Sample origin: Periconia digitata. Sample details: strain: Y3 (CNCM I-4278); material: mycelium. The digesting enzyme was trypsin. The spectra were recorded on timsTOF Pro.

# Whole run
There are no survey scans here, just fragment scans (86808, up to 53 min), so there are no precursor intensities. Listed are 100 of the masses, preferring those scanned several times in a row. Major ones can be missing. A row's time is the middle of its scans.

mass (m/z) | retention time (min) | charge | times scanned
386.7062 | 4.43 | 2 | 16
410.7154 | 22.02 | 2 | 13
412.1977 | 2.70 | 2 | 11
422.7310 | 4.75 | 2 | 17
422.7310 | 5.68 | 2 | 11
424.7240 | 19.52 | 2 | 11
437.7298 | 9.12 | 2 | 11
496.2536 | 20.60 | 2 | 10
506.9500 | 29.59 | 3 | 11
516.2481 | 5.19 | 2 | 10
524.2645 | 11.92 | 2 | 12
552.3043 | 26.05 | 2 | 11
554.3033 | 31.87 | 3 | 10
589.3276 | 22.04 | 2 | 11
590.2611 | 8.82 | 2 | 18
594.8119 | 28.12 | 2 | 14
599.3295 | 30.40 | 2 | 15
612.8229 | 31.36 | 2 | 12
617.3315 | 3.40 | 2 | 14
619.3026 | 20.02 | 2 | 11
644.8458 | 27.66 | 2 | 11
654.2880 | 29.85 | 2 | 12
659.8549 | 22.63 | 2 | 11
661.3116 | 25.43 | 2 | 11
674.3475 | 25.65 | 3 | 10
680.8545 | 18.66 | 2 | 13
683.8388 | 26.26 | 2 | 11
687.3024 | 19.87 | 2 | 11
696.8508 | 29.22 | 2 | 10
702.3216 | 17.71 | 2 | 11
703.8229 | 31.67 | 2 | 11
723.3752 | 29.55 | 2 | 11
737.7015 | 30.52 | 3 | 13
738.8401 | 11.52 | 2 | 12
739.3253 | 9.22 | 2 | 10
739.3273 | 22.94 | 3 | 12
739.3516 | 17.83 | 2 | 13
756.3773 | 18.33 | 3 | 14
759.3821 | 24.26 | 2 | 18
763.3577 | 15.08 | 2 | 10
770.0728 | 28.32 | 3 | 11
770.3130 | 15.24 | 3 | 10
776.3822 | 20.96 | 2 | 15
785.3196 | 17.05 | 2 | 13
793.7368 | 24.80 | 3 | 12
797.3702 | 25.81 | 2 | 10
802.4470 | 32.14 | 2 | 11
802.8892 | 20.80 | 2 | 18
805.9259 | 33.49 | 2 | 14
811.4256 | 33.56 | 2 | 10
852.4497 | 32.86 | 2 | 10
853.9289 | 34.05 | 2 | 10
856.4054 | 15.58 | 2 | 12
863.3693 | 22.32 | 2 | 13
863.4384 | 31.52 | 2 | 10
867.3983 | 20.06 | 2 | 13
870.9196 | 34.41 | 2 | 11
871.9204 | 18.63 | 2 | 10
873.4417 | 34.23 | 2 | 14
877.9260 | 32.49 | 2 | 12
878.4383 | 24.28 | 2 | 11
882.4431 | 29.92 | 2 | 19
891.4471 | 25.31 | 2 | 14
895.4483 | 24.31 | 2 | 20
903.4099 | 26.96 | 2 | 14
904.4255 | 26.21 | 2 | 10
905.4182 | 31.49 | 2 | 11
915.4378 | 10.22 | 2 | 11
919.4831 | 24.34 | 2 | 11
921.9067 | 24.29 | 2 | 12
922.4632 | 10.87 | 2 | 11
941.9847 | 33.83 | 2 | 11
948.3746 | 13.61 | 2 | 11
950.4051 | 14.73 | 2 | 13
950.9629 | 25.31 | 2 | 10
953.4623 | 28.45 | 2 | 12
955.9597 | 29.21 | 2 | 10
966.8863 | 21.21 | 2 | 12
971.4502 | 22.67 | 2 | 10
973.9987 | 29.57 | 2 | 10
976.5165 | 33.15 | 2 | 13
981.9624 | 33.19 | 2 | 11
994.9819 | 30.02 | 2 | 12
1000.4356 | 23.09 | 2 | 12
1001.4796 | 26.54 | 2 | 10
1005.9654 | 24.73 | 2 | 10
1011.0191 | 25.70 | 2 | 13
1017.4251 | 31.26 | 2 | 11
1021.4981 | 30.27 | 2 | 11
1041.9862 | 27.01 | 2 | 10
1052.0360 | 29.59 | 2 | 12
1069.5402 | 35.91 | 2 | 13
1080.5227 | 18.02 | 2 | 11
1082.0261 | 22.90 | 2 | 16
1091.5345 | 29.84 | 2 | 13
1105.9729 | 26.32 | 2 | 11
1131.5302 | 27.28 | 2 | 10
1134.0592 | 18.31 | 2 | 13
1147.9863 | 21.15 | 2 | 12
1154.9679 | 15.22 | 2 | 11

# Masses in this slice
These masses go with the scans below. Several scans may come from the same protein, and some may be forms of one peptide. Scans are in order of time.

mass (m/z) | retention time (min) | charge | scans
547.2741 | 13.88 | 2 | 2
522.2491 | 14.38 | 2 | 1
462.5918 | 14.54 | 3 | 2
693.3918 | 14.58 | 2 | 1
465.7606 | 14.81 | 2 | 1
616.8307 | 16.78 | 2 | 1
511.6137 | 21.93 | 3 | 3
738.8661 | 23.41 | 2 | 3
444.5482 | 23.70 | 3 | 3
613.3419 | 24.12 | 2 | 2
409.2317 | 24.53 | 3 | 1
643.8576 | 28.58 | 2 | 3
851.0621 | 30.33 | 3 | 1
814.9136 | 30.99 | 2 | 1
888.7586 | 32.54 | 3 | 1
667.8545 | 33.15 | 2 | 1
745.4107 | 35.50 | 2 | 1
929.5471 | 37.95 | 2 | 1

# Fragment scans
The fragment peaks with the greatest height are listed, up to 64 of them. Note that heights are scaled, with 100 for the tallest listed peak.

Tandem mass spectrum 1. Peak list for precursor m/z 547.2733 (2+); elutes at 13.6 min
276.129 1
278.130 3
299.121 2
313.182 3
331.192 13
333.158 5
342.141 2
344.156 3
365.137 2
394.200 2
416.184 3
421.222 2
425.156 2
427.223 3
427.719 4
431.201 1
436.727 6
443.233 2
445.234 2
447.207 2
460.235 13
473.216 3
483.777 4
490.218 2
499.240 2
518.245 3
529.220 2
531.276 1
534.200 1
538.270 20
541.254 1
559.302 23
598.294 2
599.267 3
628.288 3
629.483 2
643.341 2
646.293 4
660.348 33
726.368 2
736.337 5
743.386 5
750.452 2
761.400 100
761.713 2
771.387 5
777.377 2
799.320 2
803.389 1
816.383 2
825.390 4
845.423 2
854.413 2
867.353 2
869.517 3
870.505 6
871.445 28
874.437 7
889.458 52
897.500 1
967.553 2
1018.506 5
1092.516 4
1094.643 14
Suggested sequence: GFQTTVESPK
ID confidence: 99%
Other possibilities: -
What each peak is:
761.40,y(7)
889.46,y(8)
660.35,y(6)
871.45,y(8)-18
559.30,y(5)
538.27,parent-18(2+)
331.19,y(3)
460.24,y(4)
436.73,y(8)-17(2+)
333.16,b(3)
1018.51,y(9)-18
743.39,y(7)-18
416.18,b(4)-18
313.18,y(3)-18
445.23,y(8)(2+)
643.34,y(6)-17

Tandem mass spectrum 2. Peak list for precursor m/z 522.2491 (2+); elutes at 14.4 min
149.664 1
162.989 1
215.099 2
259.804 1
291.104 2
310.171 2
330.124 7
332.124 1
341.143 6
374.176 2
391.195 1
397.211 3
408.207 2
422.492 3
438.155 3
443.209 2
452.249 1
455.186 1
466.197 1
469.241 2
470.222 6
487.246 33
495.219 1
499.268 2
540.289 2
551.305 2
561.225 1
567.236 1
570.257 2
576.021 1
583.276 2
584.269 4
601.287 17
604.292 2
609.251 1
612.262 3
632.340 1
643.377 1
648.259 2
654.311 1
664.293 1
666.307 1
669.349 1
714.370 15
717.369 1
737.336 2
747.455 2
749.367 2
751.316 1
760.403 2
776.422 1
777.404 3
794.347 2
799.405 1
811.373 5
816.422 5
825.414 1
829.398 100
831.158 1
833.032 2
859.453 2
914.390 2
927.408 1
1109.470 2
Suggested sequence: DVDLNPNEK
ID confidence: 99%
Other possibilities: -
What each peak is:
829.40,y(7)
487.25,y(4)
601.29,y(5)
714.37,y(6)
330.12,b(3)
470.22,y(4)-17
341.14,PNE internal
443.21,b(4)
215.10,b(2)
469.24,y(4)-18
583.28,y(5)-18
455.19,NPNE internal
751.32,b(7)-17

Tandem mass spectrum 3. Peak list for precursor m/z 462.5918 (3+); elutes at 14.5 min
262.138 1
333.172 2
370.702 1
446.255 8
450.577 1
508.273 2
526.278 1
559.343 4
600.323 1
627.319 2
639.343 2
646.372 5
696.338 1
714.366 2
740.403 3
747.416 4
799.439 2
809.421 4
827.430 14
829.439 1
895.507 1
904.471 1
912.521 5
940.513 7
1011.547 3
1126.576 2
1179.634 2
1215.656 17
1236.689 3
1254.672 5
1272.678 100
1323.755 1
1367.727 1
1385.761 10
Suggested sequence: LGNRPTTSILADK
ID confidence: 99%
Other possibilities: -
What each peak is:
1272.68,y(12)
1215.66,y(11)
827.43,b(8)
1385.76,parent
446.26,y(4)
940.51,b(9)
1254.67,y(12)-18
646.37,y(6)
912.52,a(9)
809.42,b(8)-18
559.34,y(5)
747.42,y(7)
740.40,b(7)
799.44,a(8)
333.17,y(3)
639.34,b(6)
370.70,b(7)(2+)
262.14,y(2)

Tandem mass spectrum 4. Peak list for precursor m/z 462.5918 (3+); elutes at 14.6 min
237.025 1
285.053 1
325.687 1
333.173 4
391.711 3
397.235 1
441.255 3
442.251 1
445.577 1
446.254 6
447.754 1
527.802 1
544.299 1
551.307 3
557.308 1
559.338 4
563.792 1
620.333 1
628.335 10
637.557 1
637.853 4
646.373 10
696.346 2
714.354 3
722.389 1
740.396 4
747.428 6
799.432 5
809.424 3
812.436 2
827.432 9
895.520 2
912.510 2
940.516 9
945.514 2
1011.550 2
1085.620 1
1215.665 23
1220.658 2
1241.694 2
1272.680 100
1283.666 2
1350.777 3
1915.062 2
The same precursor as scan 3 and at about the same time. Recurring here: scan 3's b(9), y(3), y(4), y(5), y(6), y(7), y(11) and y(12).
Suggested sequence: LGNRPTTSILADK
ID confidence: 99%
Other possibilities: -
What each peak is:
1272.68,y(12)
1215.67,y(11)
646.37,y(6)
628.34,y(12)-17(2+)
827.43,b(8)
940.52,b(9)
446.25,y(4)
747.43,y(7)
799.43,a(8)
740.40,b(7)
559.34,y(5)
333.17,y(3)
551.31,y(10)(2+)
809.42,b(8)-18
441.26,b(4)
945.51,y(9)
620.33,b(12)(2+)
722.39,b(7)-18

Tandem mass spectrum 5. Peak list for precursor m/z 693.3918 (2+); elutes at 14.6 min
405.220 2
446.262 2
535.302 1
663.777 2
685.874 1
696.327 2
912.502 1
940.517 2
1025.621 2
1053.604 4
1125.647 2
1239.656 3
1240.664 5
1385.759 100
Suggested sequence: LGNRPTTSILADK
ID confidence: 80%
Other possibilities: -
What each peak is:
1240.66,b(12) isotope
1053.60,b(10)
1239.66,b(12)
446.26,y(4)
405.22,b(8)-18(2+)
940.52,b(9)

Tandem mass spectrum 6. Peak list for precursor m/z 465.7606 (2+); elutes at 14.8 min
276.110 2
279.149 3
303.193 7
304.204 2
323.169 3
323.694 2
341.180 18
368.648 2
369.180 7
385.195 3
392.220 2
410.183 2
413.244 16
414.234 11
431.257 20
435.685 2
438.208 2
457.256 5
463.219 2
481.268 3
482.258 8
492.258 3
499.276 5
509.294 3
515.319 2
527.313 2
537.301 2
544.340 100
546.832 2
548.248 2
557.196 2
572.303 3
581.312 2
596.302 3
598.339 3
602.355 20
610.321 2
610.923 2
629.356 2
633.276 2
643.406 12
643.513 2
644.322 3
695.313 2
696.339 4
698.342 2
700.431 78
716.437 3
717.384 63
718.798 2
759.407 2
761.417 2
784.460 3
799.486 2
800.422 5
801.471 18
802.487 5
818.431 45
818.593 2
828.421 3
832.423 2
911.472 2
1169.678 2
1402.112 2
Suggested sequence: ETGVLQVGK
ID confidence: 98%
Other possibilities: -
What each peak is:
544.34,y(5)
700.43,y(7)
431.26,y(4)
801.47,y(8)
413.24,y(4)-18
643.41,y(6)
414.23,y(4)-17
482.26,b(5)-18
527.31,y(5)-17
610.32,b(6)-18

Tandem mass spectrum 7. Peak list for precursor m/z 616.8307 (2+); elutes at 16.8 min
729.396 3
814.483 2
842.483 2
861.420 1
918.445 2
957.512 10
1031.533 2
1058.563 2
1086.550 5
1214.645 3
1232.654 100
Suggested sequence: RPFLTNIDEK
ID confidence: 90%
Other possibilities: -
What each peak is:
957.51,b(8)
1086.55,b(9)
729.40,b(6)
842.48,b(7)
1058.56,y(9)-18

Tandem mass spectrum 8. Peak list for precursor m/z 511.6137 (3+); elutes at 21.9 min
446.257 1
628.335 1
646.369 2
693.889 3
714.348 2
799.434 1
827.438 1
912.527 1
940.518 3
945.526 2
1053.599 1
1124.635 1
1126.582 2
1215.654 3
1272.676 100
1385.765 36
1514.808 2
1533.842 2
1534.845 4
Relative to scan 3, the neutral mass is about 147.07 Da heavier. Shared peaks include that scan's y(4), y(6), y(11) and y(12).
Suggested sequence: FLGNRPTTSILADK
ID confidence: 90%
Other possibilities: -
What each peak is:
1272.68,y(12)
1385.77,y(13)
1215.65,y(11)
945.53,y(9)
646.37,y(6)
446.26,y(4)
628.34,y(12)-17(2+)

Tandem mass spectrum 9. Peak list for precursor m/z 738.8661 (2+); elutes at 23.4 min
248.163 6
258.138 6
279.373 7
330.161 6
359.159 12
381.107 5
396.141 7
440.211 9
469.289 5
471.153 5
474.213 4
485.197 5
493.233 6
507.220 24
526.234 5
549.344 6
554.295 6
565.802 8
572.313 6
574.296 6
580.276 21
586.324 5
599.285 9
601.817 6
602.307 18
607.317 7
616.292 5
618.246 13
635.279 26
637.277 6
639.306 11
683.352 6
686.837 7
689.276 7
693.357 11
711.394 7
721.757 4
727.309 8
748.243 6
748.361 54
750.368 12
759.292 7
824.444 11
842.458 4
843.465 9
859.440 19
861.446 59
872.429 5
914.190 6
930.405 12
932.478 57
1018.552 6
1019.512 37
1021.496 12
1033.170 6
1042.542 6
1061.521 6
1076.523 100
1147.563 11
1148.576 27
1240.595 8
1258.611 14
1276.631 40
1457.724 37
Suggested sequence: none found

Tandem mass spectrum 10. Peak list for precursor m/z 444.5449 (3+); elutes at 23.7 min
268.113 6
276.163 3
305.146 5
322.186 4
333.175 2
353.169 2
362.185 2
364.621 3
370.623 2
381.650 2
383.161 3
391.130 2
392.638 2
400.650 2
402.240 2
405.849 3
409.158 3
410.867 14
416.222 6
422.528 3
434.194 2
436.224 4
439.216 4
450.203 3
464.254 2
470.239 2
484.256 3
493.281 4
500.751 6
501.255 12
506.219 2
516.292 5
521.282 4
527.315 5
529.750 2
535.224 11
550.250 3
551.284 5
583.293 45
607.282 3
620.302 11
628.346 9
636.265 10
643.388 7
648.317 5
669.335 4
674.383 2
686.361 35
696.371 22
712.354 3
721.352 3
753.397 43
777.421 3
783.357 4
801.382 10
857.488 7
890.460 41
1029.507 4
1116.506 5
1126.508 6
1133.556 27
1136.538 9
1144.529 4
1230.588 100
Suggested sequence: TPDQHGIFNFR
ID confidence: 90%
Other possibilities: -
What each peak is:
1230.59,y(10)
583.29,y(4)
753.40,y(6)
890.46,y(7)
1133.56,y(9)
696.37,y(5)
410.87,y(10)(3+)
501.26,y(8)-17(2+)
535.22,PDQHG internal
636.27,b(6)
1116.51,y(9)-17
322.19,y(2)
436.22,y(3)
607.28,y(10)-17(2+)

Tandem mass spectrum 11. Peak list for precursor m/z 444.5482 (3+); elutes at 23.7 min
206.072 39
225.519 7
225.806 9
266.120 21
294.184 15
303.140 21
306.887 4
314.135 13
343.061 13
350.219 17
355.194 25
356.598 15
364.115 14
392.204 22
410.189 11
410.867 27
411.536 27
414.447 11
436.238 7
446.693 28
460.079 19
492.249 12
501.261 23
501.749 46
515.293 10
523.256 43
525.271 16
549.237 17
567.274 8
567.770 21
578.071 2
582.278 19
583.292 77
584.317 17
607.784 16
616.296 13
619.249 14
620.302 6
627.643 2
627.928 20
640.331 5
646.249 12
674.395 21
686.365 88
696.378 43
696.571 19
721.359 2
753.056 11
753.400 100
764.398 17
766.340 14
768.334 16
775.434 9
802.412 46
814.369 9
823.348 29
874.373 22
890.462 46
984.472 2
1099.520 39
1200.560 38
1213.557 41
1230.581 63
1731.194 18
The same precursor as scan 10 and at about the same time. Recurring here: that scan's y(4), y(5), y(6), y(7), y(10) and y(10)(3+).
Suggested sequence: TPDQHGIFNFR
ID confidence: 99%
Other possibilities: -
What each peak is:
753.40,y(6)
583.29,y(4)
1230.58,y(10)
890.46,y(7)
696.38,y(5)
1213.56,y(10)-17
410.87,y(10)(3+)
501.26,y(8)-17(2+)
619.25,b(6)-17
314.14,b(3)
567.27,y(9)(2+)
436.24,y(3)

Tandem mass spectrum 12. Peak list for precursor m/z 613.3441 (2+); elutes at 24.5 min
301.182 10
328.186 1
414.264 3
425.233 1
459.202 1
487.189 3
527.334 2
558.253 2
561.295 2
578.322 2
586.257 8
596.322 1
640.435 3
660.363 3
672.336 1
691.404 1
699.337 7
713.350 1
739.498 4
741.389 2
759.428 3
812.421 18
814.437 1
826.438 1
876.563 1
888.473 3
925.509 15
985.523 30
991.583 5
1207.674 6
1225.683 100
Suggested sequence: AYDHVILLPGK
ID confidence: 99%
Other possibilities: -
What each peak is:
1225.68,parent
812.42,b(7)
925.51,b(8)
301.18,y(3)
586.26,b(5)
699.34,b(6)
991.58,y(9)
739.50,y(7)
414.26,y(4)
640.44,y(6)
487.19,b(4)
876.56,y(8)

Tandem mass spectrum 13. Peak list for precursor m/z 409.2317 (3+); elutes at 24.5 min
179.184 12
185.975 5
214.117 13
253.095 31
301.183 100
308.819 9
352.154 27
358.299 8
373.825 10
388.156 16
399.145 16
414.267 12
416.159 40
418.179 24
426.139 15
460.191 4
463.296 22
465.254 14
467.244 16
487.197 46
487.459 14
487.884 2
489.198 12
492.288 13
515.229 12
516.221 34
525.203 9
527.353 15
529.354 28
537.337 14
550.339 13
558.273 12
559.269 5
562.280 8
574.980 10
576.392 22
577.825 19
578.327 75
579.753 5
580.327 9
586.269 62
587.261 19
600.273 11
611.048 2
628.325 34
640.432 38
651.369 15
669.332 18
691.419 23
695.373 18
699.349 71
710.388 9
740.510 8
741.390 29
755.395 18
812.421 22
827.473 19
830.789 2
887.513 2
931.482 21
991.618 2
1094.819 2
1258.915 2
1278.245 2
The same neutral mass as scan 12, in a different charge state and at about the same time. Recurring here: scan 12's b(4), b(5), b(6), b(7), y(3), y(4) and y(6).
Suggested sequence: AYDHVILLPGK
ID confidence: 99%
Other possibilities: -
What each peak is:
301.18,y(3)
699.35,b(6)
586.27,b(5)
487.20,b(4)
640.43,y(6)
812.42,b(7)
463.30,HVIL internal
577.83,y(10)(2+)
527.35,y(5)
414.27,y(4)

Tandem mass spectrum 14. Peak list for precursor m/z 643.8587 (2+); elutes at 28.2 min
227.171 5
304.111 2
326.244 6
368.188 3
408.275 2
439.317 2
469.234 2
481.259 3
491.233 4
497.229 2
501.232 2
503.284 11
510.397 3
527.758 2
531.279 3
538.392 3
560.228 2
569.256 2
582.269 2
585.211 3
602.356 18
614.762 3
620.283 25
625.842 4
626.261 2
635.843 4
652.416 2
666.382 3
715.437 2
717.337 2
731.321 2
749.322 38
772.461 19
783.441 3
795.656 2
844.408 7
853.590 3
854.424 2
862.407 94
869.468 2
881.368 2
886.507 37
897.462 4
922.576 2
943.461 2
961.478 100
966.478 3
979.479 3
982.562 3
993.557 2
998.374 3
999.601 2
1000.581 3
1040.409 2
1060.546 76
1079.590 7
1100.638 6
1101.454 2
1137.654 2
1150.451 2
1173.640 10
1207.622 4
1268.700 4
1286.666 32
Suggested sequence: LLVVLEEQSEK
ID confidence: 99%
Other possibilities: -
What each peak is:
961.48,y(8)
862.41,y(7)
1060.55,y(9)
749.32,y(6)
620.28,y(5)
1173.64,y(10)
844.41,y(7)-18
326.24,b(3)
227.17,b(2)
538.39,b(5)
510.40,a(5)
731.32,y(6)-18
943.46,y(8)-18
993.56,b(9)-18
Likely interfering peptide: GQTLNGLVTNLR, charge 2, m/z 643.36; its peaks: y(5) 602.36, y(6) 715.44, y(7) 772.46, y(8) 886.51, y(10) 1100.64

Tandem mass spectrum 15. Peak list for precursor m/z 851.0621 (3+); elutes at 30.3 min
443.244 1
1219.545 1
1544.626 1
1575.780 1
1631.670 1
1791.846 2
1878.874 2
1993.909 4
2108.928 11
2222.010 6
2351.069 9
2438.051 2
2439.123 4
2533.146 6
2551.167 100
Suggested sequence: LSELDDSSESTGHDASTGGLINAFK
ID confidence: 90%
Other possibilities: -
What each peak is:
2551.17,parent
2108.93,y(21)
2351.07,y(23)
2222.01,y(22)
1993.91,y(20)
2438.05,y(24)
1878.87,y(19)
1791.85,y(18)
1575.78,y(16)
1631.67,b(16)
443.24,b(4)
1219.55,y(24)(2+)
1544.63,b(15)

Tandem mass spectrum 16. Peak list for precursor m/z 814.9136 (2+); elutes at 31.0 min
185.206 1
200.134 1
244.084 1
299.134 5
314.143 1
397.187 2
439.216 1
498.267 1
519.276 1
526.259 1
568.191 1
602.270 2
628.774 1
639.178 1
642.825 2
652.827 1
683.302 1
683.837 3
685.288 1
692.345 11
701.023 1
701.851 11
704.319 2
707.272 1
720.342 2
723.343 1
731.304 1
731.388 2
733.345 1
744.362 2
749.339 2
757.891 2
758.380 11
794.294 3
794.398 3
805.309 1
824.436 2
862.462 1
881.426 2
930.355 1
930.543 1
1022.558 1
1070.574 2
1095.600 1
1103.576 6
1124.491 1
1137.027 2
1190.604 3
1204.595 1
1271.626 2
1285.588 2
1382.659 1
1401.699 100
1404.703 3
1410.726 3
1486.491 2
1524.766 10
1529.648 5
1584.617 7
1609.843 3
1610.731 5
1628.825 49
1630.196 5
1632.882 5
Suggested sequence: NLPNSPQFNEDLLK
ID confidence: 90%
Other possibilities: -
What each peak is:
1401.70,y(12)
1628.83,parent
692.35,y(12)-18(2+)
1103.58,y(9)
299.13,PNS internal
1190.60,y(10)
757.89,y(13)(2+)
731.39,y(6)
881.43,b(8)-17
652.83,y(11)(2+)
498.27,a(5)
526.26,b(5)
1124.49,b(10)-17

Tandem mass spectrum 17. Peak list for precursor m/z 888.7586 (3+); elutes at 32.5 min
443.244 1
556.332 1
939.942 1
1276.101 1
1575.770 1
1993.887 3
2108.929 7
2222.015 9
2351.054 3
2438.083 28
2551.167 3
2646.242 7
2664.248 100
Relative to scan 15, the neutral mass is about 113.09 Da heavier. Shared peaks include scan 15's y(16), y(20), y(21), y(22), y(23) and y(24). Shifted by that mass: that scan's b(4) to 556.33 (b(5) here).
Suggested sequence: ILSELDDSSESTGHDASTGGLINAFK
ID confidence: 90%
Other possibilities: -
What each peak is:
2664.25,parent
2438.08,y(24)
2222.02,y(22)
2108.93,y(21)
1993.89,y(20)
2551.17,y(25)
2351.05,y(23)
1575.77,y(16)
939.94,y(19)(2+)
443.24,b(4)
556.33,b(5)

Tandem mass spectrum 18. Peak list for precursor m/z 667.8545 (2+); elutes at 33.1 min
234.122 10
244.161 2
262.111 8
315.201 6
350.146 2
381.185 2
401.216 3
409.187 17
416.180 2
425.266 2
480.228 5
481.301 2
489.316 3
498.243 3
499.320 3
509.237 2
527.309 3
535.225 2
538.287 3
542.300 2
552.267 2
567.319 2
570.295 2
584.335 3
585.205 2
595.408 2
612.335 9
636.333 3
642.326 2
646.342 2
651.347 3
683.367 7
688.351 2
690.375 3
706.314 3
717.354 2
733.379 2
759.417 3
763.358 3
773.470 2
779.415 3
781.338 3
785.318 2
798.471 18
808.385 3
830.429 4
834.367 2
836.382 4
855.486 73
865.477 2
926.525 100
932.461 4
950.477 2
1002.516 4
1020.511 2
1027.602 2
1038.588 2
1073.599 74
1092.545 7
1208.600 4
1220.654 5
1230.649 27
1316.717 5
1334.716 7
Suggested sequence: NFFAGEGILAAPK
ID confidence: 99%
Other possibilities: -
What each peak is:
926.53,y(10)
1073.60,y(11)
855.49,y(9)
798.47,y(8)
409.19,b(3)
234.12,a(2)
315.20,y(3)
480.23,b(4)
1220.65,y(12)
836.38,b(8)
1002.52,b(10)-18
932.46,b(9)-17
499.32,y(5)
1020.51,b(10)
244.16,y(2)
381.19,a(3)

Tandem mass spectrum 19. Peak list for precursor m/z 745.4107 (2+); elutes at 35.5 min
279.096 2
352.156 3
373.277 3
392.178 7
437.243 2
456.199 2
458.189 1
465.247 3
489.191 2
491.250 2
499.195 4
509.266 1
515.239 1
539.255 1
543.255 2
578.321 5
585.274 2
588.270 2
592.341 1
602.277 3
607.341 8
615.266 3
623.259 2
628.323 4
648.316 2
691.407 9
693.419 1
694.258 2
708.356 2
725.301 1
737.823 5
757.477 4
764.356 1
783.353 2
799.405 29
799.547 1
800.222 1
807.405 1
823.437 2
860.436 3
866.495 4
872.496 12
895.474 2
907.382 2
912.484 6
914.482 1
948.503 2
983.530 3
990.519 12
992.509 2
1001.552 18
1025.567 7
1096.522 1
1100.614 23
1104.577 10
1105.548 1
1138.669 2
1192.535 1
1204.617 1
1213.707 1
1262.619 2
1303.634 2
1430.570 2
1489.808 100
Suggested sequence: HDVLLLPFPDAPR
ID confidence: 90%
Other possibilities: -
What each peak is:
1489.81,parent
799.41,y(7)
691.41,b(6)
1025.57,y(9)
912.48,y(8)
578.32,b(5)
465.25,b(4)
352.16,b(3)
1138.67,y(10)
437.24,a(4)
895.47,y(8)-17
Likely interfering peptide: DYIVEDGDIVLIK, charge 2, m/z 746.39; its peaks: b(2) 279.10, y(3) 373.28, b(3) 392.18, y(7) 757.48, y(8) 872.50, y(10) 1100.61

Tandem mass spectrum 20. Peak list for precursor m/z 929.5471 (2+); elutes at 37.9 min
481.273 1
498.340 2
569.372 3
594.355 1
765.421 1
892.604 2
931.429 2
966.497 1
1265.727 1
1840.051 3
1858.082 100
Suggested sequence: PVGQVLGNNSPLLAPILR
ID confidence: 90%
Other possibilities: -
What each peak is:
1858.08,parent
569.37,y(5)
498.34,y(4)
892.60,y(8)
481.27,b(5)
765.42,b(8)
966.50,b(10)
594.36,b(6)

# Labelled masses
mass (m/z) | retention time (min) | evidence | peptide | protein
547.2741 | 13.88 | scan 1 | GFQTTVESPK | Dolichyl-diphosphooligosaccharide--protein glycosyltransferase subunit WBP1 (A0A9W4URN5)
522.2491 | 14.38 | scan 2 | DVDLNPNEK | Integral membrane protein-like protein (A0A9W4UGV3)
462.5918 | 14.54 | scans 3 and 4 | LGNRPTTSILADK | Glucose-6-phosphate isomerase (A0A9W4UKJ0)
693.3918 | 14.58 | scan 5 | LGNRPTTSILADK (uncertain) | Glucose-6-phosphate isomerase (A0A9W4UKJ0), if the peptide is right
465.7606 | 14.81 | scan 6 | ETGVLQVGK | Dolichyl-diphosphooligosaccharide--protein glycosyltransferase subunit WBP1 (A0A9W4URN5)
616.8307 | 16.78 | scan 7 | RPFLTNIDEK | Dolichyl-diphosphooligosaccharide--protein glycosyltransferase subunit WBP1 (A0A9W4URN5)
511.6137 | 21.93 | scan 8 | FLGNRPTTSILADK | Glucose-6-phosphate isomerase (A0A9W4UKJ0)
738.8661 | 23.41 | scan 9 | unknown | -
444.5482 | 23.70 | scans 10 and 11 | TPDQHGIFNFR | Dolichyl-diphosphooligosaccharide--protein glycosyltransferase subunit WBP1 (A0A9W4URN5)
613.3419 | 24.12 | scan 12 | AYDHVILLPGK | Dolichyl-diphosphooligosaccharide--protein glycosyltransferase subunit WBP1 (A0A9W4URN5)
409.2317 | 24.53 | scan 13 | AYDHVILLPGK | Dolichyl-diphosphooligosaccharide--protein glycosyltransferase subunit WBP1 (A0A9W4URN5)
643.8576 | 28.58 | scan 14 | LLVVLEEQSEK | Dolichyl-diphosphooligosaccharide--protein glycosyltransferase subunit WBP1 (A0A9W4URN5)
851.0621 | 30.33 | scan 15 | LSELDDSSESTGHDASTGGLINAFK | Glucose-6-phosphate isomerase (A0A9W4UKJ0)
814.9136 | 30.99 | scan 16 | NLPNSPQFNEDLLK | Integral membrane protein-like protein (A0A9W4UGV3)
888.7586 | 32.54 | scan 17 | ILSELDDSSESTGHDASTGGLINAFK | Glucose-6-phosphate isomerase (A0A9W4UKJ0)
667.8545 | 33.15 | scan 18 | NFFAGEGILAAPK | Dolichyl-diphosphooligosaccharide--protein glycosyltransferase subunit WBP1 (A0A9W4URN5)
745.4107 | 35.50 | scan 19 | HDVLLLPFPDAPR | Dolichyl-diphosphooligosaccharide--protein glycosyltransferase subunit WBP1 (A0A9W4URN5)
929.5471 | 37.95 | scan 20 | PVGQVLGNNSPLLAPILR | Dolichyl-diphosphooligosaccharide--protein glycosyltransferase subunit WBP1 (A0A9W4URN5)

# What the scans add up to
- Scans 1, 6, 7, 10, 11, 12, 13, 14, 18, 19 and 20: 9 peptides of Dolichyl-diphosphooligosaccharide--protein glycosyltransferase subunit WBP1 (PDIGIT_LOCUS14277, A0A9W4URN5). These scans cover residues 26-36, 107-116, 129-139, 210-222, 227-257, 341-349, 440-450 and 455-464 of its 521 residues.
- Scans 2 and 16: 2 peptides of Integral membrane protein-like protein (PDIGIT_LOCUS8785, A0A9W4UGV3). These scans cover residues 51-59 and 73-86 of its 325 residues.
- Scans 3, 4, 8, 15 and 17: 4 peptides of Glucose-6-phosphate isomerase (PDIGIT_LOCUS10794, A0A9W4UKJ0). These scans cover residues 464-477 and 521-546 of its 551 residues. Scan 5 may belong here too.